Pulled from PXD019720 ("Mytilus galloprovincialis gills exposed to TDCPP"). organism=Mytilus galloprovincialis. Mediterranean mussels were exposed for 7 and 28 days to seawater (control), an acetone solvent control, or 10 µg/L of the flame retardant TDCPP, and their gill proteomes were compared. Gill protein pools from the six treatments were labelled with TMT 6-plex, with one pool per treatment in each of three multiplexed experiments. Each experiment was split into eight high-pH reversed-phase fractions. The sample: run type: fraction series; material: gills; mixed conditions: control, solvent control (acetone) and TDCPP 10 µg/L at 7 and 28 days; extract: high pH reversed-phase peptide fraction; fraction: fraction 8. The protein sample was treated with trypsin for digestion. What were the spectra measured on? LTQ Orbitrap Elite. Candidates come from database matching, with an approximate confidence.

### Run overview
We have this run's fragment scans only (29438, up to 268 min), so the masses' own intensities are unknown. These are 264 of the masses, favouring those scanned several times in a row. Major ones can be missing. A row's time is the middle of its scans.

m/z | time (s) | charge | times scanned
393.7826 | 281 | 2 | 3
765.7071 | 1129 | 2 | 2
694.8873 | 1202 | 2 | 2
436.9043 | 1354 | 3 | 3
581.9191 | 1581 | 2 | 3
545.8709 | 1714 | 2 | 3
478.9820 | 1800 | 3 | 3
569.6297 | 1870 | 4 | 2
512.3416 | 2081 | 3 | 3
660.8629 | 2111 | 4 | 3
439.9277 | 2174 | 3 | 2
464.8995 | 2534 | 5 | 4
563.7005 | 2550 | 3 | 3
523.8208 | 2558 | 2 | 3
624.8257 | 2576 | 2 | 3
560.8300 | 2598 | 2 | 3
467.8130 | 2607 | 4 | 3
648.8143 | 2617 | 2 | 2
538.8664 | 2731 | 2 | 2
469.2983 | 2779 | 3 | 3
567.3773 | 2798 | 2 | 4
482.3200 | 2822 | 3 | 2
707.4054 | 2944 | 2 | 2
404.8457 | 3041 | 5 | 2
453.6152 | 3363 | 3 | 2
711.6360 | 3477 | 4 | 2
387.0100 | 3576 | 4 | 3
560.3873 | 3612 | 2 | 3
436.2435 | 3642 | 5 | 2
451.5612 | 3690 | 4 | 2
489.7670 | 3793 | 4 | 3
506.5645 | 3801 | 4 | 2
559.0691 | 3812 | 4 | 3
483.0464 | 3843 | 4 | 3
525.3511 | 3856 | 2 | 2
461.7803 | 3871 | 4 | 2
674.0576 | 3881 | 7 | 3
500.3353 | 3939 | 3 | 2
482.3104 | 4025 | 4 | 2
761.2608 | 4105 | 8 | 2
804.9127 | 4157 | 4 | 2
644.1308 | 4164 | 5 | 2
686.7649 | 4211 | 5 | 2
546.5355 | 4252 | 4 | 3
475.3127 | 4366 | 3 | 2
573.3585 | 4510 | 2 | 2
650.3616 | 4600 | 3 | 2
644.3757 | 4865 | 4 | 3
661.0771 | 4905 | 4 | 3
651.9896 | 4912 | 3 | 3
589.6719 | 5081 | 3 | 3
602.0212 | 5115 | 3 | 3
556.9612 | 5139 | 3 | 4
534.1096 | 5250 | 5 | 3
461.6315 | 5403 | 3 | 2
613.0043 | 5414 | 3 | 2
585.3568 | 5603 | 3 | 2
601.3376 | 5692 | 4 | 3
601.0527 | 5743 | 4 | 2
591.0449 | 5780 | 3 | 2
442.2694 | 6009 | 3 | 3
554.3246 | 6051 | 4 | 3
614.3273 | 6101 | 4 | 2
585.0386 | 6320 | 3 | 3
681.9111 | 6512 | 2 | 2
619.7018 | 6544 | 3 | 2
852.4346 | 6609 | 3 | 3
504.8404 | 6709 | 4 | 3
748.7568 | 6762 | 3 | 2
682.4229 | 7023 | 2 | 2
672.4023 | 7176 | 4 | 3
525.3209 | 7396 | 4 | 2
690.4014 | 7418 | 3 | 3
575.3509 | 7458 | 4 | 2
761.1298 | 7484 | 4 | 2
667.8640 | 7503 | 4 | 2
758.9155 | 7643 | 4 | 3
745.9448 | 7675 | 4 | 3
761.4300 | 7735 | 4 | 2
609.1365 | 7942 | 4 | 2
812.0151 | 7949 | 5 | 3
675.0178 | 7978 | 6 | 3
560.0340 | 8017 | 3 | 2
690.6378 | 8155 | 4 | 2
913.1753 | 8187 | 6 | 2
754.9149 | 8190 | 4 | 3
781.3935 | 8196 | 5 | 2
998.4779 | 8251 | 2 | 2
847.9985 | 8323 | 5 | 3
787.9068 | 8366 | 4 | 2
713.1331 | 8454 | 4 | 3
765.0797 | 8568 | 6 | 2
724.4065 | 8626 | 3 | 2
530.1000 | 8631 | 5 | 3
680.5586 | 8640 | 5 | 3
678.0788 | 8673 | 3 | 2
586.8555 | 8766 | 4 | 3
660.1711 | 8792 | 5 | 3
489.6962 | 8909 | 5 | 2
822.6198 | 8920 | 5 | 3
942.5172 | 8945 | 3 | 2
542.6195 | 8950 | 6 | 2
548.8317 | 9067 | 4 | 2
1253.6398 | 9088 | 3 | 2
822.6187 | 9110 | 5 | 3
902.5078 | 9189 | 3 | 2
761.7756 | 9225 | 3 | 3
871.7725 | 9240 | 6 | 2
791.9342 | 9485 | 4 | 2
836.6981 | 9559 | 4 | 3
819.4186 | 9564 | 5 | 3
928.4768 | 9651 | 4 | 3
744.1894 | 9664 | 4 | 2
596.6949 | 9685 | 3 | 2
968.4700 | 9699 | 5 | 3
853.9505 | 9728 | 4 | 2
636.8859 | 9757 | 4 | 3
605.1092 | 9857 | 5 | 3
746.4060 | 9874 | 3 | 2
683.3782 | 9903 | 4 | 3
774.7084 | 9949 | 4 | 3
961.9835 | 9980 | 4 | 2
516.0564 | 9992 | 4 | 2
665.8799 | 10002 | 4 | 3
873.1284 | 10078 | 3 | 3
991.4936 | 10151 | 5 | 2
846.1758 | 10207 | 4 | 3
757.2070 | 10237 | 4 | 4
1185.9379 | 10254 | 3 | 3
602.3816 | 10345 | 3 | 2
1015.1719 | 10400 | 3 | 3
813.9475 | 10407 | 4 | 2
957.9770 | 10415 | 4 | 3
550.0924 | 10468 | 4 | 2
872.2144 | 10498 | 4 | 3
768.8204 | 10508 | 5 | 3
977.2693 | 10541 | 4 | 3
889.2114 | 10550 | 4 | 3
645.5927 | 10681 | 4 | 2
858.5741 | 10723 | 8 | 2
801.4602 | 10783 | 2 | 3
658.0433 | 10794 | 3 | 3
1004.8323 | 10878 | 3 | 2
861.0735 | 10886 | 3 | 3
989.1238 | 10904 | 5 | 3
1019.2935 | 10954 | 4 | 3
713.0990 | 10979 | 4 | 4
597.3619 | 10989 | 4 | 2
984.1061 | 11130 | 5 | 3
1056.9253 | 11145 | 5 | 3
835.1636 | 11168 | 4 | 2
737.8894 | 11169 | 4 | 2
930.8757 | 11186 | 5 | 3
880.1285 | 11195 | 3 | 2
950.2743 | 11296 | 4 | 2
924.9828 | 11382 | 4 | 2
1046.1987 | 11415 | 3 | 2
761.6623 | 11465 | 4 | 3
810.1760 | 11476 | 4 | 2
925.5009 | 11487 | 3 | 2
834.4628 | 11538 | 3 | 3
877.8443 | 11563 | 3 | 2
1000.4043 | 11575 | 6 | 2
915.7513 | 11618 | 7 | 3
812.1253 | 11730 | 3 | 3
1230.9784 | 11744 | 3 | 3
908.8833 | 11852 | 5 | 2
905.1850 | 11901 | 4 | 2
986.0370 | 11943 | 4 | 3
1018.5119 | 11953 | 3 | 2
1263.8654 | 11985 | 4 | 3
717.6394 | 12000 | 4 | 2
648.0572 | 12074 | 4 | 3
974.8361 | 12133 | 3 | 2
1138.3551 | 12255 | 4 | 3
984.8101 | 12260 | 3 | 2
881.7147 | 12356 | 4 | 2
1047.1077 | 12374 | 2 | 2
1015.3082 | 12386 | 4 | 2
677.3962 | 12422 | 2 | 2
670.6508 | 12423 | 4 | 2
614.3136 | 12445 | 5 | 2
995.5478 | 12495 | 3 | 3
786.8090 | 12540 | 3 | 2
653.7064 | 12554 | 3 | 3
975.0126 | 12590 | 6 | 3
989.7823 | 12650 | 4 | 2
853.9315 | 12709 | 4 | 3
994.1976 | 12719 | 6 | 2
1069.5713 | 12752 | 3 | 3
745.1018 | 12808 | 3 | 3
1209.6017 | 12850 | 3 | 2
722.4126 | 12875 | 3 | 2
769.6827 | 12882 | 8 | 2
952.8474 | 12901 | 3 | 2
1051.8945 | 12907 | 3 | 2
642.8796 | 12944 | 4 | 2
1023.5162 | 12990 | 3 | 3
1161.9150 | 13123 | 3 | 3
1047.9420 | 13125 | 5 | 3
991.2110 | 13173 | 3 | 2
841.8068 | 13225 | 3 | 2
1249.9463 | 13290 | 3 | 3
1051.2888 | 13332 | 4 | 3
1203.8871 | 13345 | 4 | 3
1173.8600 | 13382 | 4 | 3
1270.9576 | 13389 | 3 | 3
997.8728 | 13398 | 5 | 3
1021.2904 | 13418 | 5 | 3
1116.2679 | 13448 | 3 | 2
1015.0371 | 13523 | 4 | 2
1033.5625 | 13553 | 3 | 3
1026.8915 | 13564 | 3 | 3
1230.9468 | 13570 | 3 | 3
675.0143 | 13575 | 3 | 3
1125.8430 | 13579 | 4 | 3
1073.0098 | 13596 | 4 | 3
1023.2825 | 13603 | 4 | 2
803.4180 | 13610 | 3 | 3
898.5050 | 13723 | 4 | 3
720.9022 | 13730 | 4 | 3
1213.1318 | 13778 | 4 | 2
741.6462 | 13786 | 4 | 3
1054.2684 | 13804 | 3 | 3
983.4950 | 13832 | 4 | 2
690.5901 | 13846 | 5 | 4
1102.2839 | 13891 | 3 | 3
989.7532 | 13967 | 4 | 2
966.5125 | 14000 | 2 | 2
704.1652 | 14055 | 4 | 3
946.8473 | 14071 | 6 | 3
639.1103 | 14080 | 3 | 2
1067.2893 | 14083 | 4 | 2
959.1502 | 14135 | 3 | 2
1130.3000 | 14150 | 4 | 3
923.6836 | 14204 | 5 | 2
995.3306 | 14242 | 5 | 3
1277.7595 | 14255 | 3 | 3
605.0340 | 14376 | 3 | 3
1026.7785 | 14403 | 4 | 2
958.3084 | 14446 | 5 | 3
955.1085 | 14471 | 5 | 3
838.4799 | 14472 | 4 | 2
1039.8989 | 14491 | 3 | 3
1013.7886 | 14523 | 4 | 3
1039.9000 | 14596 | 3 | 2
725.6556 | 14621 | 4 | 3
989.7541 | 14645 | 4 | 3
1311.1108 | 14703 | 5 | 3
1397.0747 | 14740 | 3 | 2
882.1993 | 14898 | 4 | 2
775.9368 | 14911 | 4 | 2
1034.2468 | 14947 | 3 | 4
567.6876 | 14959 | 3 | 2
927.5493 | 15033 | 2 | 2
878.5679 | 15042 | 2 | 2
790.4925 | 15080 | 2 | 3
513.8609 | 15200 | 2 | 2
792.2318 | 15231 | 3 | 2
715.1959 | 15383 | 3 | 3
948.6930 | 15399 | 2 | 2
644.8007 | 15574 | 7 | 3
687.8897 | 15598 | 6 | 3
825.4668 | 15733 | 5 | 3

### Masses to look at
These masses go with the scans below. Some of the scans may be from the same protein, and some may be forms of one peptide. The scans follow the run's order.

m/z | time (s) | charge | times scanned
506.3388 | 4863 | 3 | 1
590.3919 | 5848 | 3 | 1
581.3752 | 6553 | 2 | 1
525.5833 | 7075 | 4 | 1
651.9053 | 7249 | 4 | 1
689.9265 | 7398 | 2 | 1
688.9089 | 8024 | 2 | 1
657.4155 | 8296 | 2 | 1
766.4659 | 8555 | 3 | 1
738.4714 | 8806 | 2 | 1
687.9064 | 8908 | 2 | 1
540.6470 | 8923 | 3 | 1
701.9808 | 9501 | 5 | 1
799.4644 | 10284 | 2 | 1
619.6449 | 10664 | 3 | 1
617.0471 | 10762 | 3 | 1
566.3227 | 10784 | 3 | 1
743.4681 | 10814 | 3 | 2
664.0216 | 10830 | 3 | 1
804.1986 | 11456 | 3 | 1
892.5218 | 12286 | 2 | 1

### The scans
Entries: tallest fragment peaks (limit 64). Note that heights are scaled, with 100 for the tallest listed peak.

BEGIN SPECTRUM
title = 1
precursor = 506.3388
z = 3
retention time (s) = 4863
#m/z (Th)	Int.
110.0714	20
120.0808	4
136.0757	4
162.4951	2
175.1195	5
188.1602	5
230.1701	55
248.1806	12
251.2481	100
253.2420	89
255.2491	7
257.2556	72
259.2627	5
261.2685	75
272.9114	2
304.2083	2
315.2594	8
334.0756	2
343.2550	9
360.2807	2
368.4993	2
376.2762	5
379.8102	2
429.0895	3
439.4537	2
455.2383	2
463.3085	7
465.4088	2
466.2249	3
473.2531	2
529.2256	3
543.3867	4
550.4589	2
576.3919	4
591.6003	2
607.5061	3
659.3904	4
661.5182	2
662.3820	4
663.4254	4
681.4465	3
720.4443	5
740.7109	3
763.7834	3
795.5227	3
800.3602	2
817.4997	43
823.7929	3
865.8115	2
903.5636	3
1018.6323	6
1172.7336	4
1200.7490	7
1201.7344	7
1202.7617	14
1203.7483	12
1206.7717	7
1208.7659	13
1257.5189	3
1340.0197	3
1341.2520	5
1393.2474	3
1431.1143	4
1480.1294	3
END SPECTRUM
Ranked matches:
1) [+229.1629]-IK[+229.1629]PGSLSK[+229.1629], 0.90
From: Septin 7 (MGAL_10B012631, A0A8B6EAT0)
Peak annotations:
mz,ion
230.1701,intact tag
817.4997,y6
343.2550,b1
315.2594,a1
463.3085,y2
376.2762,y1
720.4443,y5
576.3919,y3
663.4254,y4

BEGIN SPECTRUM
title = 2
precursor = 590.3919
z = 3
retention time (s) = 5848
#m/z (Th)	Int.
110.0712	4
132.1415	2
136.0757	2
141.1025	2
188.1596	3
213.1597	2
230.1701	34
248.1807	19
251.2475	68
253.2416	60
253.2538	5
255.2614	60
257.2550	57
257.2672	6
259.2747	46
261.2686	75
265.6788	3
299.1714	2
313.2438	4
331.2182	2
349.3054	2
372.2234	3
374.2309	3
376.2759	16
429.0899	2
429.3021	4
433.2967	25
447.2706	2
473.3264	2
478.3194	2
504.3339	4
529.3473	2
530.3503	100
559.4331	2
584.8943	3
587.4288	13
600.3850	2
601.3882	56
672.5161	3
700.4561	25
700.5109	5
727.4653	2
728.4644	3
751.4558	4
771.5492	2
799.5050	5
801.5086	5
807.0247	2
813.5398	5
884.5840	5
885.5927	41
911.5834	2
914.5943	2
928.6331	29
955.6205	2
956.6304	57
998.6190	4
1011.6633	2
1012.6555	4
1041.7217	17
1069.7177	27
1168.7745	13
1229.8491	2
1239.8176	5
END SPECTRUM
Ranked matches:
1) [+229.1629]-K[+229.1629]IANAIVAPGK[+229.1629], 0.99
From: Fructose-bisphosphate aldolase (MGAL_10B028849, A0A8B6BVI8)
Peak annotations:
mz,ion
530.3503,y3
956.6304,b5
601.3882,y4
885.5927,b4
230.1701,intact tag
928.6331,a5
1069.7177,b6
433.2967,y2
700.4561,y5
1041.7217,a6
376.2759,y1
587.4288,b1
1168.7745,b7
700.5109,b2
1239.8176,b8
813.5398,y6
884.5840,y7
998.6190,y8
672.5161,a2
265.6788,y3^2
584.8943,b7^2
299.1714,int(IAN)
559.4331,a1
213.1597,int(IV)
771.5492,b3

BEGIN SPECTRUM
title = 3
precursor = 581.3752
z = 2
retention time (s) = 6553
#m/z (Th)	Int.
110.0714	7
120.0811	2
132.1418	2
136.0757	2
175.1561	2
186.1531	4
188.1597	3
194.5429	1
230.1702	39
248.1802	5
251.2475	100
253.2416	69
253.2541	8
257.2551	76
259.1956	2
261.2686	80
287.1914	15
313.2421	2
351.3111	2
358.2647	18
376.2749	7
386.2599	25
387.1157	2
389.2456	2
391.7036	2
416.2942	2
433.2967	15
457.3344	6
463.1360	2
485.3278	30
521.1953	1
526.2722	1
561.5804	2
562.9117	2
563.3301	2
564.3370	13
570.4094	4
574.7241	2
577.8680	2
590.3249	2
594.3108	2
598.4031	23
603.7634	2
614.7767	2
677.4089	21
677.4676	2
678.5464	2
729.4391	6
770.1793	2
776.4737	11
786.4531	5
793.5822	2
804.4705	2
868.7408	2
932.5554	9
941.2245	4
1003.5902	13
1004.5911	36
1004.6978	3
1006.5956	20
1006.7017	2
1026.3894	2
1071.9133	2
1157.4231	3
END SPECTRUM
Ranked matches:
1) [+229.1629]-GVVLMGK[+229.1629], 0.99
From: 60S acidic ribosomal protein P0 (p0, B6ZCB2)
Peak annotations:
mz,ion
230.1702,intact tag
485.3278,b3
386.2599,b2
358.2647,a2
433.2967,y2
287.1914,b1
564.3370,y3
376.2749,y1
457.3344,a3
259.1956,a1

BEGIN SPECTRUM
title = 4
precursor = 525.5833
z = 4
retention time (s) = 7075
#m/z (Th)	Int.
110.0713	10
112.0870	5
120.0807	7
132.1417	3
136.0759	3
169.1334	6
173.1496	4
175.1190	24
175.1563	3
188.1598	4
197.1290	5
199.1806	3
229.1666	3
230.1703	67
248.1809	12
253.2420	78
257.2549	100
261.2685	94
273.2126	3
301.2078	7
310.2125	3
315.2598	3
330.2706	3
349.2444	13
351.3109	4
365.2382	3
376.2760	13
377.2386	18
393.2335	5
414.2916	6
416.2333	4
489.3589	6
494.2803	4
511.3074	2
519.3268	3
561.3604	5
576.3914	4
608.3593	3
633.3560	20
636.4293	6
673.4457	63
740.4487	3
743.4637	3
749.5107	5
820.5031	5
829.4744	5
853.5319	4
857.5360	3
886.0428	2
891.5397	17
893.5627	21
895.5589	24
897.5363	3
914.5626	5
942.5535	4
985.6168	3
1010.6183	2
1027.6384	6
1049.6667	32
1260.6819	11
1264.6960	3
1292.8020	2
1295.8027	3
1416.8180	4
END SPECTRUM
Ranked matches:
1) [+229.1629]-YTRPVIILGPLK[+229.1629]DR, 0.90
From: Disks large protein 1 (MGAL_10B041582, A0A8B6ENN7)
Peak annotations:
mz,ion
230.1703,intact tag
175.1190,y1
633.3560,b3-17
1027.6384,y7
393.2335,b1
829.4744,b5-17
914.5626,y6
112.0870,Imm-R-17
942.5535,b6-17
494.2803,b2
365.2382,a1
897.5363,y6-17
857.5360,y5
743.4637,y4-17
136.0759,Imm-Y
1010.6183,y7-17

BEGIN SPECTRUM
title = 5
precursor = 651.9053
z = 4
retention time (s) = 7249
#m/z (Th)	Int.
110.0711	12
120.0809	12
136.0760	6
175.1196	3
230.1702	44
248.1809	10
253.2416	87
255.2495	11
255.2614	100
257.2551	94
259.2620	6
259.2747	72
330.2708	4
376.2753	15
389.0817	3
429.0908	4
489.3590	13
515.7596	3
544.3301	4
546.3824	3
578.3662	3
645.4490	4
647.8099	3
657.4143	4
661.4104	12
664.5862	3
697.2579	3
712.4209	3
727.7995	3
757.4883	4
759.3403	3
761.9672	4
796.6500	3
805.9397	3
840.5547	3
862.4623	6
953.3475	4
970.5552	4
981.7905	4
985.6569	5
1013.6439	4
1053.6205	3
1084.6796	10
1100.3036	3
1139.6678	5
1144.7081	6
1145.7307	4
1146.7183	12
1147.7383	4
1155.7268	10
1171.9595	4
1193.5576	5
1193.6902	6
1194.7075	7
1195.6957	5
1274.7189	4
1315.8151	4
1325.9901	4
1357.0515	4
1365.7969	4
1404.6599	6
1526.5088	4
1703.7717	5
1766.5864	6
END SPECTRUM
Ranked matches:
1) [+229.1629]-AK[+229.1629]ANGLAAVGQFK[+229.1629]GDIK[+229.1629], 0.90
From: Fructose-bisphosphate aldolase (MGAL_10B028849, A0A8B6BVI8)
Peak annotations:
mz,ion
230.1702,intact tag
376.2753,y1
489.3590,y2
661.4104,y4
120.0809,Imm-F
1084.6796,b7
1155.7268,b8
985.6569,a6
1013.6439,b6
1147.7383,y6-18
578.3662,b8^2

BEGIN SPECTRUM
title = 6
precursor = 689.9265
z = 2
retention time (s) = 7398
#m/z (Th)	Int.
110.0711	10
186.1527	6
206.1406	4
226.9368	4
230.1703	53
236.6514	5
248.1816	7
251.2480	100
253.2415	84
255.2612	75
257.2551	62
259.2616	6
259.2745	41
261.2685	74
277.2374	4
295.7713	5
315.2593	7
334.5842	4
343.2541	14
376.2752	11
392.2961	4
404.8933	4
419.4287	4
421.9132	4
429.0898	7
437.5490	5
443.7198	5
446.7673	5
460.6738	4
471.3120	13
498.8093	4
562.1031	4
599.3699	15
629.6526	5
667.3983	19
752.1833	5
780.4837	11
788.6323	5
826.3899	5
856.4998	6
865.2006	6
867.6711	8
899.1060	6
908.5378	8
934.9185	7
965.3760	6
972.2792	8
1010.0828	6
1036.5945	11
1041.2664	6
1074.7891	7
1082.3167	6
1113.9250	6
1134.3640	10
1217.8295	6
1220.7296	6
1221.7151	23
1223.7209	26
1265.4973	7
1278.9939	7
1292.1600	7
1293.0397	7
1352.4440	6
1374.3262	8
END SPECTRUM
Ranked matches:
1) [+229.1629]-LQQIGSFK[+229.1629], 0.90
From: Doublecortin domain-containing protein (MGAL_10B034924, A0A8B6HHC7)
Peak annotations:
mz,ion
230.1703,intact tag
667.3983,y4
599.3699,b3
343.2541,b1
471.3120,b2
780.4837,y5
376.2752,y1
1036.5945,y7
908.5378,y6
315.2593,a1
856.4998,b6

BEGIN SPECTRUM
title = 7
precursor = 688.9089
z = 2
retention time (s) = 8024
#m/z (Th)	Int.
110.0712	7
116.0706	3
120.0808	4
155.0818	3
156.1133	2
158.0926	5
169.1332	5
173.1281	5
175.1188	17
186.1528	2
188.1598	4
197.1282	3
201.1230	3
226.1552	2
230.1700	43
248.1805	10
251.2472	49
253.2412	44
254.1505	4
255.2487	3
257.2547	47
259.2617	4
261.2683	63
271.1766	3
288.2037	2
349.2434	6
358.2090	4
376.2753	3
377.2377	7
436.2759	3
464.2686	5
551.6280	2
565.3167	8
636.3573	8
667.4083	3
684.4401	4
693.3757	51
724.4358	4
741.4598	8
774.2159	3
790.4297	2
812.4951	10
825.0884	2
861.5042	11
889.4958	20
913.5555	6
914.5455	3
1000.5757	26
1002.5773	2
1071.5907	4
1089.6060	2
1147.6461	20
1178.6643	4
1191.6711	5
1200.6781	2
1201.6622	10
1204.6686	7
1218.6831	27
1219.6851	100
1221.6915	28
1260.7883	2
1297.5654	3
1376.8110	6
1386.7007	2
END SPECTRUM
Ranked matches:
1) [+229.1629]-FSATGPVLSIR, 0.70
2) [+229.1629]-FSTAGPVLSIR, 0.25
These differ by one swap of neighbours.
From: Polyadenylate-binding protein (A0A140D2S2), if the peptide is right
Peak annotations (first sequence):
mz,ion
693.3757,b5
230.1700,intact tag
1000.5757,y10
889.4958,b7
175.1188,y1
861.5042,a7
741.4598,y7
636.3573,b4
377.2377,b1
913.5555,y9
1376.8110,parent
349.2434,a1
158.0926,y1-17
464.2686,b2
120.0808,Imm-F
358.2090,y3-17
254.1505,int(GPV)
724.4358,y7-17
684.4401,y6
1071.5907,b9-18
271.1766,y2-17
667.4083,y6-17
436.2759,a2
1089.6060,b9
790.4297,b6
288.2037,y2
1002.5773,b8

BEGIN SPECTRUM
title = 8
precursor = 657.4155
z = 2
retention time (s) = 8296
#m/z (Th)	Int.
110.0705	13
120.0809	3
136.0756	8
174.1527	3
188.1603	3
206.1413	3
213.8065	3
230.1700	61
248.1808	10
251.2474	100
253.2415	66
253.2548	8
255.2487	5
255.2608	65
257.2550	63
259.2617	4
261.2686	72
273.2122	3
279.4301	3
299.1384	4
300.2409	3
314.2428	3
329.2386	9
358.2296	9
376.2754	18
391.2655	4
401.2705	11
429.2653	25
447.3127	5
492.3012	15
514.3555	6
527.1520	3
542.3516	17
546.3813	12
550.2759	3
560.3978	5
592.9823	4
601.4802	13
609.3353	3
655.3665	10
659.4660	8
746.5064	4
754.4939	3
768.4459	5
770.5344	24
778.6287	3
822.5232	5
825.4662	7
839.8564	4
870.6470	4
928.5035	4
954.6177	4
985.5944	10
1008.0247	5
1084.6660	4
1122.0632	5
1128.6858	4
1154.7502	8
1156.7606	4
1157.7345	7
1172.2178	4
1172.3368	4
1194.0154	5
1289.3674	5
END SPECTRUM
Ranked matches:
1) [+229.1629]-VYYIGLK[+229.1629], 0.90
From: PITH domain-containing protein (MGAL_10B063824, A0A8B6E2U6)
Peak annotations:
mz,ion
230.1700,intact tag
376.2754,y1
492.3012,b2
546.3813,y3
655.3665,b3
985.5944,y6
329.2386,b1
659.4660,y4
136.0756,Imm-Y
825.4662,b5
822.5232,y5
768.4459,b4
Likely interfering peptide: [+229.1629]-AGAIPLLAK[+229.1629] [z=2] - b2 358.2296, b3 429.2653, y2 447.3127, b4 542.3516, y3 560.3978, y5 770.5344

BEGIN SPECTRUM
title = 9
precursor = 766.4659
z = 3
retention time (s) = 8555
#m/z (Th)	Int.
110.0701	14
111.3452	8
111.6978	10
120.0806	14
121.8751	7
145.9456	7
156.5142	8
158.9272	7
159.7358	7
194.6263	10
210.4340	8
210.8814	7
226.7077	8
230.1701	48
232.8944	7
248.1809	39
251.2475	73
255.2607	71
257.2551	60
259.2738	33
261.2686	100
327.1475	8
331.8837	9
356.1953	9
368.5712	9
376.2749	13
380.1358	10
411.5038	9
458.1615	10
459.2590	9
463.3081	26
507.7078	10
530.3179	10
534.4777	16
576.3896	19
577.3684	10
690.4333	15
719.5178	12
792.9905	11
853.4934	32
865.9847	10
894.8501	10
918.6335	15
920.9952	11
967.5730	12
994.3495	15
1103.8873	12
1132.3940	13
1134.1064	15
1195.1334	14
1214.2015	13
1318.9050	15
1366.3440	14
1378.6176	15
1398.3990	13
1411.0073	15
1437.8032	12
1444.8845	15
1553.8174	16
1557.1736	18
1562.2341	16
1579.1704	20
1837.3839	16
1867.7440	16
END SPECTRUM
Ranked matches:
1) [+229.1629]-FK[+229.1629]LTPGQTLYNISK[+229.1629], 0.90
From: Nucleoside phosphorylase domain-containing protein (MGAL_10B038876, A0A8B6CR65)
Peak annotations:
mz,ion
230.1701,intact tag
853.4934,y5
463.3081,y2
576.3896,y3
690.4333,y4
1444.8845,b9
120.0806,Imm-F
376.2749,y1

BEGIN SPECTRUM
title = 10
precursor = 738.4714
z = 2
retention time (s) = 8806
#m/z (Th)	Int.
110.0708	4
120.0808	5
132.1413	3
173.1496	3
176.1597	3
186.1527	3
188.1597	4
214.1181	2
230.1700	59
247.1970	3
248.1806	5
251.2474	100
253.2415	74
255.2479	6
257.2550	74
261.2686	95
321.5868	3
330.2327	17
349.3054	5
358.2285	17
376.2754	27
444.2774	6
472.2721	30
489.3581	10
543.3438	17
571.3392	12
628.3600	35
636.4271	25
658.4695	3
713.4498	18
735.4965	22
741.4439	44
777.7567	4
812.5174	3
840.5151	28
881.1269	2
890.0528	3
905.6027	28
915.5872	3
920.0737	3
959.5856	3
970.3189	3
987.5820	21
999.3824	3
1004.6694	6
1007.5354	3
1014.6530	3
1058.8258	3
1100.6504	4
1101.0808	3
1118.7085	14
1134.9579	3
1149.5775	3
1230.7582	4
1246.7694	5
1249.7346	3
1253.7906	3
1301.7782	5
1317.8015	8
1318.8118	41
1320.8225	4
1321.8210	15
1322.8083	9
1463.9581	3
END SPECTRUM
Ranked matches:
1) [+229.1629]-QNVGIVFLK[+229.1629], 0.99
From: 60S acidic ribosomal protein P0 (p0, B6ZCB2)
Peak annotations:
mz,ion
230.1700,intact tag
741.4439,b5
628.3600,b4
472.2721,b2
905.6027,y6
840.5151,b6
376.2754,y1
636.4271,y3
735.4965,y4
987.5820,b7
713.4498,a5
543.3438,a3
330.2327,a1
358.2285,b1
1118.7085,y8
571.3392,b3
489.3581,y2
444.2774,a2
1004.6694,y7
120.0808,Imm-F
812.5174,a6
959.5856,a7

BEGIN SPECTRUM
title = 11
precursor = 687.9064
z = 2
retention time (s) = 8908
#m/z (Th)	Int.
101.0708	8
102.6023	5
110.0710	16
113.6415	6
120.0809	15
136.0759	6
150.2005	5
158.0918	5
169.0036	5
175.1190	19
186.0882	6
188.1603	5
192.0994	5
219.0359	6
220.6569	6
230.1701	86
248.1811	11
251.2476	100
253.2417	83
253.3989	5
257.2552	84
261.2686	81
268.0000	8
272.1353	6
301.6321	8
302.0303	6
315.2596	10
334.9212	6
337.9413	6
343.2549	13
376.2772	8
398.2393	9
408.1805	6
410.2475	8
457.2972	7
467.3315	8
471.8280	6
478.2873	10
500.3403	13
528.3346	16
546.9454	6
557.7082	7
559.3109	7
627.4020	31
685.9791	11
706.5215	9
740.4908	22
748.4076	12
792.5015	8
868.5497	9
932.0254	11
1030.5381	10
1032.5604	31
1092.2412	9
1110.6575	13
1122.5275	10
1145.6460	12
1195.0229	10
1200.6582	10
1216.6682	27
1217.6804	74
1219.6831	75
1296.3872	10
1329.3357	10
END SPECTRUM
Ranked matches:
1) [+229.1629]-INAVLQFANR, 0.99
From: Spectrin beta chain (MGAL_10B079156, A0A8B6DD73)
Peak annotations:
mz,ion
230.1701,intact tag
1032.5604,y9
627.4020,b4
740.4908,b5
175.1190,y1
528.3346,b3
120.0809,Imm-F
500.3403,a3
343.2549,b1
748.4076,y6
315.2596,a1
868.5497,b6
101.0708,Imm-Q
457.2972,b2
272.1353,y2-17
158.0918,y1-17

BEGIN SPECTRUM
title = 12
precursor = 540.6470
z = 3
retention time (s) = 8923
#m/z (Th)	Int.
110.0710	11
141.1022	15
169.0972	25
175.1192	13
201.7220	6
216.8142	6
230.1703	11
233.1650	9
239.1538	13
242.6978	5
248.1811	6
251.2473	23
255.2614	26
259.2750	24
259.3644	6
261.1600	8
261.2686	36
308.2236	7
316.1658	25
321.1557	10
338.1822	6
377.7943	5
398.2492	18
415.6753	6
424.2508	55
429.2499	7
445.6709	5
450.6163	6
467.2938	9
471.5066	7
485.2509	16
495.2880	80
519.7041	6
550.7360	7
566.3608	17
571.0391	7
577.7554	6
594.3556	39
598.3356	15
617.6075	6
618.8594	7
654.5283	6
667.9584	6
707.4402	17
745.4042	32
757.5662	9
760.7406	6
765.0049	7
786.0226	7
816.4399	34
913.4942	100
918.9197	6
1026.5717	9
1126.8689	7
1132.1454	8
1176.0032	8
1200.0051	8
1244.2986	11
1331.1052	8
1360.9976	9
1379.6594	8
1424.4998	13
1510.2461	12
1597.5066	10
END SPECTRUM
Ranked matches:
1) [+229.1629]-GHAVLPAFIFYR, 0.99
From: Androglobin (MGAL_10B065436, A0A8B6EPP0)
Peak annotations:
mz,ion
913.4942,y7
495.2880,b3
424.2508,b2
594.3556,b4
816.4399,y6
745.4042,y5
169.0972,int(PA)
316.1658,int(PAF)
566.3608,a4
707.4402,b5
485.2509,y3
598.3356,y4
141.1022,int(PA-28)
175.1192,y1
110.0710,Imm-H
230.1703,intact tag
321.1557,y2-17
233.1650,int(FI-28)
1026.5717,y8
467.2938,a3
261.1600,int(FI)
429.2499,int(LPAF)
338.1822,y2

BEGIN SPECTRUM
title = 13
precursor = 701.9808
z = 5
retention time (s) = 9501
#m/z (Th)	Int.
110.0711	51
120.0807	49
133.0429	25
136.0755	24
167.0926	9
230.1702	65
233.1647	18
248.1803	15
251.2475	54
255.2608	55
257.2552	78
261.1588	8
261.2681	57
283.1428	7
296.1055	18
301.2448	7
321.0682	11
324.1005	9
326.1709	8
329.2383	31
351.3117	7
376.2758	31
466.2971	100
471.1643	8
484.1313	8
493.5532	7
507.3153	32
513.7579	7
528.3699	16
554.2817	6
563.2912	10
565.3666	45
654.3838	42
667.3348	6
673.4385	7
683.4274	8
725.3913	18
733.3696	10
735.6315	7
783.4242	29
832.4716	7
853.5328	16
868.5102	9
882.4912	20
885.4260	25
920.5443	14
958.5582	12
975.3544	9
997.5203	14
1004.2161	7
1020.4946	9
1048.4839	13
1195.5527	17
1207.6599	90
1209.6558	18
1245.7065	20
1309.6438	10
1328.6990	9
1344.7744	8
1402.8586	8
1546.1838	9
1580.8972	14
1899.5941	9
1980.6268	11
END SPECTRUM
Ranked matches:
1) [+229.1629]-VHVC[+57.0215]C[+57.0215]YFIAPTGHGLK[+229.1629]PLDVEFMK[+229.1629], 0.99
From: Septin 7 (MGAL_10B012631, A0A8B6EAT0)
Peak annotations:
mz,ion
466.2971,b2
1207.6599,y8
230.1702,intact tag
110.0711,Imm-H
120.0807,Imm-F
565.3666,b3
654.3838,y3
507.3153,y2
329.2383,b1
376.2758,y1
783.4242,y4
133.0429,Imm-C(cam)
885.4260,b5
136.0755,Imm-Y
882.4912,y5
296.1055,int(C[+57.0215]Y-28)
725.3913,b4
233.1647,int(FI-28)
1195.5527,b7
528.3699,int(GLK[+229.1629])
997.5203,y6
1048.4839,b6
321.0682,int(C[+57.0215]C[+57.0215])
563.2912,int(PTGHGL)
324.1005,int(C[+57.0215]Y)
1020.4946,a6
683.4274,int(K[+229.1629]PLD)
484.1313,int(C[+57.0215]C[+57.0215]Y)
326.1709,int(PLD)
261.1588,int(FI)
301.2448,a1
554.2817,int(PLDVE)

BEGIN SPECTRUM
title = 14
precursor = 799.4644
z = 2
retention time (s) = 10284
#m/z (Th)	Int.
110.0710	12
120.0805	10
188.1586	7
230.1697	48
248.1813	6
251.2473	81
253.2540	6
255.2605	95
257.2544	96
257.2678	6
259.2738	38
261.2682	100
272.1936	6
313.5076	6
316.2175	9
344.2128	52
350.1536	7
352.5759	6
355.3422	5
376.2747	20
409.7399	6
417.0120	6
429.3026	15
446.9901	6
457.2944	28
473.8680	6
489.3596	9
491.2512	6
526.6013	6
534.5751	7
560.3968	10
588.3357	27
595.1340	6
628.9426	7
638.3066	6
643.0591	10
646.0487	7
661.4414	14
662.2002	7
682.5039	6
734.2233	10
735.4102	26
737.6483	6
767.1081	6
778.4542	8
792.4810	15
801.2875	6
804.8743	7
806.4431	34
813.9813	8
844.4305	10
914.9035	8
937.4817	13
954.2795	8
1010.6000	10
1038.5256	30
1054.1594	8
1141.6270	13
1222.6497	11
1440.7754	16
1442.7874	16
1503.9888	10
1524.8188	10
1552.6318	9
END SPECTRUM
Ranked matches:
1) [+229.1629]-NIMFAMTAIK[+229.1629], 0.99
From: Small ribosomal subunit protein uS13 (MGAL_10B015393, A0A8B6G0N3)
Peak annotations:
mz,ion
344.2128,b1
230.1697,intact tag
806.4431,b5
1038.5256,b7
457.2944,b2
588.3357,b3
735.4102,b4
376.2747,y1
792.4810,y5
429.3026,a2
661.4414,y4
937.4817,b6
1141.6270,y8
1222.6497,b9
1010.6000,y7
120.0805,Imm-F
560.3968,y3
489.3596,y2
316.2175,a1
350.1536,int(MFA)

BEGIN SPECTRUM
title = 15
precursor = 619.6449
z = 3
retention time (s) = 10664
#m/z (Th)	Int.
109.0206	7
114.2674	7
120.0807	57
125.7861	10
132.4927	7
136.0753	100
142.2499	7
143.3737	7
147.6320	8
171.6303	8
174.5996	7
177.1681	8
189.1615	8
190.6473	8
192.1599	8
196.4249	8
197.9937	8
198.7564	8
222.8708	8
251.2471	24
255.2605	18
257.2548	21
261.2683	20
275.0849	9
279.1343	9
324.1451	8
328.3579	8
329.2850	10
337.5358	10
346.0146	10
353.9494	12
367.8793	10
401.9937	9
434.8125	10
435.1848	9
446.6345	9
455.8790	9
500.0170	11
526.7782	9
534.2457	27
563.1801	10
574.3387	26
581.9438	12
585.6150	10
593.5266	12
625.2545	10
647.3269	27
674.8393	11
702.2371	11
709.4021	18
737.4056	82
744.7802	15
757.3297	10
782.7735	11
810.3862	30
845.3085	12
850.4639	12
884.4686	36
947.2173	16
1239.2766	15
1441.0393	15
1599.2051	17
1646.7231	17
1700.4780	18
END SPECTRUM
Ranked matches:
1) [+229.1629]-SVSAYFYYLAQC[+57.0215]R, 0.99
From: High mobility group protein B1 (MGAL_10B052836, A0A8B6BX65)
Peak annotations:
mz,ion
136.0753,Imm-Y
737.4056,b5
120.0807,Imm-F
884.4686,b6
810.3862,y6
647.3269,y5
534.2457,y4
574.3387,b4
709.4021,a5

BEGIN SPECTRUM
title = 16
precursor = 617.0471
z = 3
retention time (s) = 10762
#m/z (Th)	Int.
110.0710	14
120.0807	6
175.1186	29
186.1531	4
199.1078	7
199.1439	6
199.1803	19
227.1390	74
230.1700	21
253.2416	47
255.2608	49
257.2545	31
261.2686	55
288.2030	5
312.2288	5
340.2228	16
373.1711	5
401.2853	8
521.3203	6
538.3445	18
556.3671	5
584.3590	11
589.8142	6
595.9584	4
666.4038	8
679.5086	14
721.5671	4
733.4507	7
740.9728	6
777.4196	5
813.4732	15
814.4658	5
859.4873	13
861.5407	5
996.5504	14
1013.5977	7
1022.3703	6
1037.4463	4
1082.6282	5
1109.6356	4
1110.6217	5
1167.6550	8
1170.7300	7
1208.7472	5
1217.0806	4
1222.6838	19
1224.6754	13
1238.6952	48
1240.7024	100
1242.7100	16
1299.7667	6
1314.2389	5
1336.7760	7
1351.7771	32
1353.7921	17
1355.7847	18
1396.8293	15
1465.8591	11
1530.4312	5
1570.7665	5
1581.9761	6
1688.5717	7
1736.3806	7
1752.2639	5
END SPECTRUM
Ranked matches:
1) [+42.0106]-ALILPEK[+229.1629]FQHILR, 0.99
From: Small ribosomal subunit protein uS13 (MGAL_10B015393, A0A8B6G0N3)
Peak annotations:
mz,ion
227.1390,b2
175.1186,y1
230.1700,intact tag
538.3445,y4
340.2228,b3
1396.8293,y9
813.4732,y6
996.5504,int(PEK[+229.1629]FQH)
110.0710,Imm-H
859.4873,int(PEK[+229.1629]FQ)
584.3590,int(PEK[+229.1629])
401.2853,y3
666.4038,y5
1170.7300,y7
199.1439,a2
1299.7667,y8
521.3203,y4-17
120.0807,Imm-F
288.2030,y2
312.2288,a3

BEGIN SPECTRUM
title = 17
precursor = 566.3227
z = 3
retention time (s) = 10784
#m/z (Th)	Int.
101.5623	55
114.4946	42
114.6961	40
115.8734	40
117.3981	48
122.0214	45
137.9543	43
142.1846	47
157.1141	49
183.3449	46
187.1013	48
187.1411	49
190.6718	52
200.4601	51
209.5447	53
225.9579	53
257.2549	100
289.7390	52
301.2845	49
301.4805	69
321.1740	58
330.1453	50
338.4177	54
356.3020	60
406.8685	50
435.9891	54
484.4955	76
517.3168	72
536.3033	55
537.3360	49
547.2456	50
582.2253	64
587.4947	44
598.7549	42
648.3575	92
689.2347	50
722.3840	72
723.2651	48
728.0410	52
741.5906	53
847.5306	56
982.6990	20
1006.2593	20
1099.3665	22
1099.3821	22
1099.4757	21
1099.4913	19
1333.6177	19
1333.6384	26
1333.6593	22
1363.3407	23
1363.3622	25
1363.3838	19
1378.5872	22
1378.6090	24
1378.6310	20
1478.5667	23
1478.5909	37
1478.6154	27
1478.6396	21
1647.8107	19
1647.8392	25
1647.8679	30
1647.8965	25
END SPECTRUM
Ranked matches:
1) [+229.1629]-LSSMLITWC[+57.0215]K[+229.1629], 0.90
From: Sulfhydryl light chain (MGAL_10B035165, A0A8B6BHU6)
Peak annotations:
mz,ion
648.3575,b4
722.3840,y3
517.3168,b3
536.3033,y2

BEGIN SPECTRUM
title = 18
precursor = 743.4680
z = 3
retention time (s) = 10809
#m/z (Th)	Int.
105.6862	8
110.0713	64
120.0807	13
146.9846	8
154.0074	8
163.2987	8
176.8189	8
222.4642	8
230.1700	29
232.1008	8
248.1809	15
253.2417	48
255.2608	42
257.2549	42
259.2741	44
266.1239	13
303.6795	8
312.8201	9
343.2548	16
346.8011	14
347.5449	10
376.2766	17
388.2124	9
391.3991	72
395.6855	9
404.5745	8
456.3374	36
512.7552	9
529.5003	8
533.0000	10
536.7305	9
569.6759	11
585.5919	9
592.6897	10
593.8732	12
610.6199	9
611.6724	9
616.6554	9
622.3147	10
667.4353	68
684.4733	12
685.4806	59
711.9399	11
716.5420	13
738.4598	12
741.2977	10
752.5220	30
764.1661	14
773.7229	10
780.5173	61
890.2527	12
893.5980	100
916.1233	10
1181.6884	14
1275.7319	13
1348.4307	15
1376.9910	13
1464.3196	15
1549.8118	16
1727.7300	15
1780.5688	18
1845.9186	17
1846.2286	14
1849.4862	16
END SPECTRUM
Ranked matches:
1) [+229.1629]-ILPNILHQIGNTPLVK[+229.1629], 0.90
From: Cystathionine beta-synthase (MGAL_10B066050, A0A8B6FZ20)
Peak annotations:
mz,ion
893.5980,b6
667.4353,b4
110.0713,Imm-H
780.5173,b5
685.4806,y4
456.3374,b2
752.5220,a5
230.1700,intact tag
376.2766,y1
343.2548,b1

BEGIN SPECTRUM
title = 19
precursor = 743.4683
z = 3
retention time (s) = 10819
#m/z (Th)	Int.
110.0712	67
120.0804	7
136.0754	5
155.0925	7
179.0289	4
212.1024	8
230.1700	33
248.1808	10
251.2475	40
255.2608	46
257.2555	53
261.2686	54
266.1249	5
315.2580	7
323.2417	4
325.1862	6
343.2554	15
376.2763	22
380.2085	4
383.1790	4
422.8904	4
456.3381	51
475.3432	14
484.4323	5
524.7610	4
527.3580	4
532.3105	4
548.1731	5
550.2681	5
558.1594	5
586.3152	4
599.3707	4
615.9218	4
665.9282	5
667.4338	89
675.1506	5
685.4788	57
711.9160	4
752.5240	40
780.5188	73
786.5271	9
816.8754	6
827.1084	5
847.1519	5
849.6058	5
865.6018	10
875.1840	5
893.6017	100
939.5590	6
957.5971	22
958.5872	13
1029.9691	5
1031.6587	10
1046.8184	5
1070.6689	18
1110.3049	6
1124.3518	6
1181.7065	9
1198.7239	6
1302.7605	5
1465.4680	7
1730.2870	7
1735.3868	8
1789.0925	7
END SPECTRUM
Same precursor as scan 18 and at about the same time. Recurring here: scan 18's b1, b2, b4, b5, b6, y1 and y4.
Ranked matches:
1) [+229.1629]-ILPNILHQIGNTPLVK[+229.1629], 0.99
From: Cystathionine beta-synthase (MGAL_10B066050, A0A8B6FZ20)
Peak annotations:
mz,ion
893.6017,b6
667.4338,b4
780.5188,b5
110.0712,Imm-H
685.4788,y4
456.3381,b2
752.5240,a5
230.1700,intact tag
957.5971,y7
376.2763,y1
1070.6689,y8
343.2554,b1
475.3432,y2
865.6018,a6
786.5271,y5
1181.7065,y9-17
212.1024,int(PN)
315.2580,a1
325.1862,int(LPN)
1198.7239,y9
266.1249,int(HQ)

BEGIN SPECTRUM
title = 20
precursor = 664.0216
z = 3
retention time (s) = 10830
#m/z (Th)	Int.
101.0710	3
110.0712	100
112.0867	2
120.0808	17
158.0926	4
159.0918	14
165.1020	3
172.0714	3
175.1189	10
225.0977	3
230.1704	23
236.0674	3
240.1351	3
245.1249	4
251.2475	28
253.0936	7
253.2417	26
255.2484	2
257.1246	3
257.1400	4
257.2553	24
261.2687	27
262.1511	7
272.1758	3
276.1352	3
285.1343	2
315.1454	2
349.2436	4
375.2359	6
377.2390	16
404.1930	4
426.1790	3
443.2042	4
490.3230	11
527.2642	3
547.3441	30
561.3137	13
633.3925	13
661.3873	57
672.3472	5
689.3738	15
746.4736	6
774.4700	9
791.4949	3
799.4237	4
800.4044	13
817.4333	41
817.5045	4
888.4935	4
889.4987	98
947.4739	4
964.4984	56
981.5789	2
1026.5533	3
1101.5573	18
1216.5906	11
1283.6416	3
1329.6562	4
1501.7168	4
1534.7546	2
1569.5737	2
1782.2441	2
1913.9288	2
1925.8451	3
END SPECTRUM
Ranked matches:
1) [+229.1629]-FLGNLDHFQQWLSR, 0.99
From: Spectrin beta chain (MGAL_10B079156, A0A8B6DD73)
Peak annotations:
mz,ion
110.0712,Imm-H
889.4987,b6
661.3873,b4
964.4984,y7
817.4333,y6
547.3441,b3
230.1704,intact tag
1101.5573,y8
120.0808,Imm-F
377.2390,b1
689.3738,y5
159.0918,Imm-W
633.3925,a4
800.4044,y6-17
561.3137,y4
490.3230,b2
1216.5906,y9
175.1189,y1
774.4700,b5
253.0936,int(DH)
262.1511,y2
375.2359,y3
746.4736,a5
672.3472,y5-17
799.4237,y6-18
257.1400,int(HF-28)
349.2436,a1
245.1249,y2-17
443.2042,int(QQW)
404.1930,int(FQQ)
947.4739,y7-17
158.0926,y1-17
172.0714,int(GN)
1026.5533,b7
225.0977,int(DH-28)
276.1352,int(FQ)
101.0710,Imm-Q
257.1246,int(QQ)
112.0867,Imm-R-17
285.1343,int(HF)
315.1454,int(QW)

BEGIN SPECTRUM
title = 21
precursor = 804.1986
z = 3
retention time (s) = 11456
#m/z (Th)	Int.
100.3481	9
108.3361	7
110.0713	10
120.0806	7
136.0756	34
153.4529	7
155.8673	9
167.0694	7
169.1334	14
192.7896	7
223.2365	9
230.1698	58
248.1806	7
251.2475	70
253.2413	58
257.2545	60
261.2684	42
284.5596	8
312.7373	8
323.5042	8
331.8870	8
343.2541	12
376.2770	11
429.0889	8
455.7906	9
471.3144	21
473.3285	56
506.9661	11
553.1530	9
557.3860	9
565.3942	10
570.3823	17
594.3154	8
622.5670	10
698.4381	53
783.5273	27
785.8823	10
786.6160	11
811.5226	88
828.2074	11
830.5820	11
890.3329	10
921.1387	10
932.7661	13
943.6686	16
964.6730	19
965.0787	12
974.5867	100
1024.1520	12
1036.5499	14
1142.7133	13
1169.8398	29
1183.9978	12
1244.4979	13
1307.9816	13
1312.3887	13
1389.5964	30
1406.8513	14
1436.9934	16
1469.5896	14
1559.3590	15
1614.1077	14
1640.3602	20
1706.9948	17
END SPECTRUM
Ranked matches:
1) [+229.1629]-LQVAGLYPVAILIK[+229.1629]PK[+229.1629], 0.99
From: Disks large protein 1 (MGAL_10B041582, A0A8B6ENN7)
Peak annotations:
mz,ion
974.5867,b7
811.5226,b6
230.1698,intact tag
473.3285,y2
698.4381,b5
136.0756,Imm-Y
1169.8398,y6
783.5273,a6
471.3144,b2
570.3823,b3
943.6686,y4
1436.9934,y9
343.2541,b1
376.2770,y1
830.5820,y3

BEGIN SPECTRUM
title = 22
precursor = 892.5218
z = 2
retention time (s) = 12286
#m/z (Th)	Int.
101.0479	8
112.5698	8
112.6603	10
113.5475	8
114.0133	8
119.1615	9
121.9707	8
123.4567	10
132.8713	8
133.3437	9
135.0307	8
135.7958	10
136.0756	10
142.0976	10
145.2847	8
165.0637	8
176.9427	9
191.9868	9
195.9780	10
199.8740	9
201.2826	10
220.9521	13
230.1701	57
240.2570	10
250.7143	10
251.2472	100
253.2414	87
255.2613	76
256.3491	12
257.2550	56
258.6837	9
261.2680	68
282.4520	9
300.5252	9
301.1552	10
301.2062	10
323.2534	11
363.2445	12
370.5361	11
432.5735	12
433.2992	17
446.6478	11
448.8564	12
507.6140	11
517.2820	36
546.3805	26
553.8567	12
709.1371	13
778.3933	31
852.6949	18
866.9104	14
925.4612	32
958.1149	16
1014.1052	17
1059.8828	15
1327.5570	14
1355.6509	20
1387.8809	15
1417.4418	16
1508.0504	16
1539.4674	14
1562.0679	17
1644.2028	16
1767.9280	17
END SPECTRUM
Ranked matches:
1) [+229.1629]-ATDFNFLTVLGK[+229.1629], 0.90
From: protein kinase C (MGAL_10B018178, A0A8B6EHI5)
Peak annotations:
mz,ion
230.1701,intact tag
517.2820,b3
925.4612,b6
778.3933,b5
546.3805,y3
433.2992,y2
301.2062,b1

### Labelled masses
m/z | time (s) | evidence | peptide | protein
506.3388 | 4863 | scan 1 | [+229.1629]-IK[+229.1629]PGSLSK[+229.1629] | Septin 7 (A0A8B6EAT0)
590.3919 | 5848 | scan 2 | [+229.1629]-K[+229.1629]IANAIVAPGK[+229.1629] | Fructose-bisphosphate aldolase (A0A8B6BVI8)
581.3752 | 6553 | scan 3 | [+229.1629]-GVVLMGK[+229.1629] | 60S acidic ribosomal protein P0 (B6ZCB2)
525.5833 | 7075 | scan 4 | [+229.1629]-YTRPVIILGPLK[+229.1629]DR | Disks large protein 1 (A0A8B6ENN7)
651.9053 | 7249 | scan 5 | [+229.1629]-AK[+229.1629]ANGLAAVGQFK[+229.1629]GDIK[+229.1629] | Fructose-bisphosphate aldolase (A0A8B6BVI8)
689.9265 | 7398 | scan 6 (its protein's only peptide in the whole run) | [+229.1629]-LQQIGSFK[+229.1629] | Doublecortin domain-containing protein (A0A8B6HHC7) (rests on one peptide)
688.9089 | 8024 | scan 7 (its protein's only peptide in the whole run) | [+229.1629]-FSATGPVLSIR (uncertain) | Polyadenylate-binding protein (A0A140D2S2), if the peptide is right (rests on one peptide)
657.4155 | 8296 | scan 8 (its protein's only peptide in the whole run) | [+229.1629]-VYYIGLK[+229.1629] | PITH domain-containing protein (A0A8B6E2U6) (rests on one peptide)
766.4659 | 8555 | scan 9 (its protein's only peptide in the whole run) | [+229.1629]-FK[+229.1629]LTPGQTLYNISK[+229.1629] | Nucleoside phosphorylase domain-containing protein (A0A8B6CR65) (rests on one peptide)
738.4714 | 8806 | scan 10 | [+229.1629]-QNVGIVFLK[+229.1629] | 60S acidic ribosomal protein P0 (B6ZCB2)
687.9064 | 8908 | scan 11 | [+229.1629]-INAVLQFANR | Spectrin beta chain (A0A8B6DD73)
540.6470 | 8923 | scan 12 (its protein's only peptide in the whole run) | [+229.1629]-GHAVLPAFIFYR | Androglobin (A0A8B6EPP0) (rests on one peptide)
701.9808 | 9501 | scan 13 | [+229.1629]-VHVC[+57.0215]C[+57.0215]YFIAPTGHGLK[+229.1629]PLDVEFMK[+229.1629] | Septin 7 (A0A8B6EAT0)
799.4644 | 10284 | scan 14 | [+229.1629]-NIMFAMTAIK[+229.1629] | Small ribosomal subunit protein uS13 (A0A8B6G0N3)
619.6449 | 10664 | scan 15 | [+229.1629]-SVSAYFYYLAQC[+57.0215]R | High mobility group protein B1 (A0A8B6BX65)
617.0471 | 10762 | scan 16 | [+42.0106]-ALILPEK[+229.1629]FQHILR | Small ribosomal subunit protein uS13 (A0A8B6G0N3)
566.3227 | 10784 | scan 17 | [+229.1629]-LSSMLITWC[+57.0215]K[+229.1629] | Sulfhydryl light chain (A0A8B6BHU6)
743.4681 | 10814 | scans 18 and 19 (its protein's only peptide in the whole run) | [+229.1629]-ILPNILHQIGNTPLVK[+229.1629] | Cystathionine beta-synthase (A0A8B6FZ20) (rests on one peptide)
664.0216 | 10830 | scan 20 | [+229.1629]-FLGNLDHFQQWLSR | Spectrin beta chain (A0A8B6DD73)
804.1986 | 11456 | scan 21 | [+229.1629]-LQVAGLYPVAILIK[+229.1629]PK[+229.1629] | Disks large protein 1 (A0A8B6ENN7)
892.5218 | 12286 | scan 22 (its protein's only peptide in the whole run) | [+229.1629]-ATDFNFLTVLGK[+229.1629] | protein kinase C (A0A8B6EHI5) (rests on one peptide)

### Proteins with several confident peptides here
- Scans 1 and 13: 2 peptides of Septin 7 (MGAL_10B012631, A0A8B6EAT0). These scans cover residues 304-327 and 470-477 of its 587 residues.
- Scans 2 and 5: 2 peptides of Fructose-bisphosphate aldolase (MGAL_10B028849, A0A8B6BVI8). These scans cover residues 20-30 and 334-350 of its 365 residues.
- Scans 3 and 10: 2 peptides of 60S acidic ribosomal protein P0 (p0, B6ZCB2). These scans cover residues 51-57 and 84-92 of its 315 residues.
- Scans 4 and 21: 2 peptides of Disks large protein 1 (MGAL_10B041582, A0A8B6ENN7). These scans cover residues 600-613 and 705-720 of its 791 residues.
- Scans 11 and 20: 2 peptides of Spectrin beta chain (MGAL_10B079156, A0A8B6DD73). These scans cover residues 1066-1079 and 1224-1233 of its 2388 residues.
- Scans 14 and 16: 2 peptides of Small ribosomal subunit protein uS13 (MGAL_10B015393, A0A8B6G0N3). These scans cover residues 2-14 and 25-34 of its 423 residues.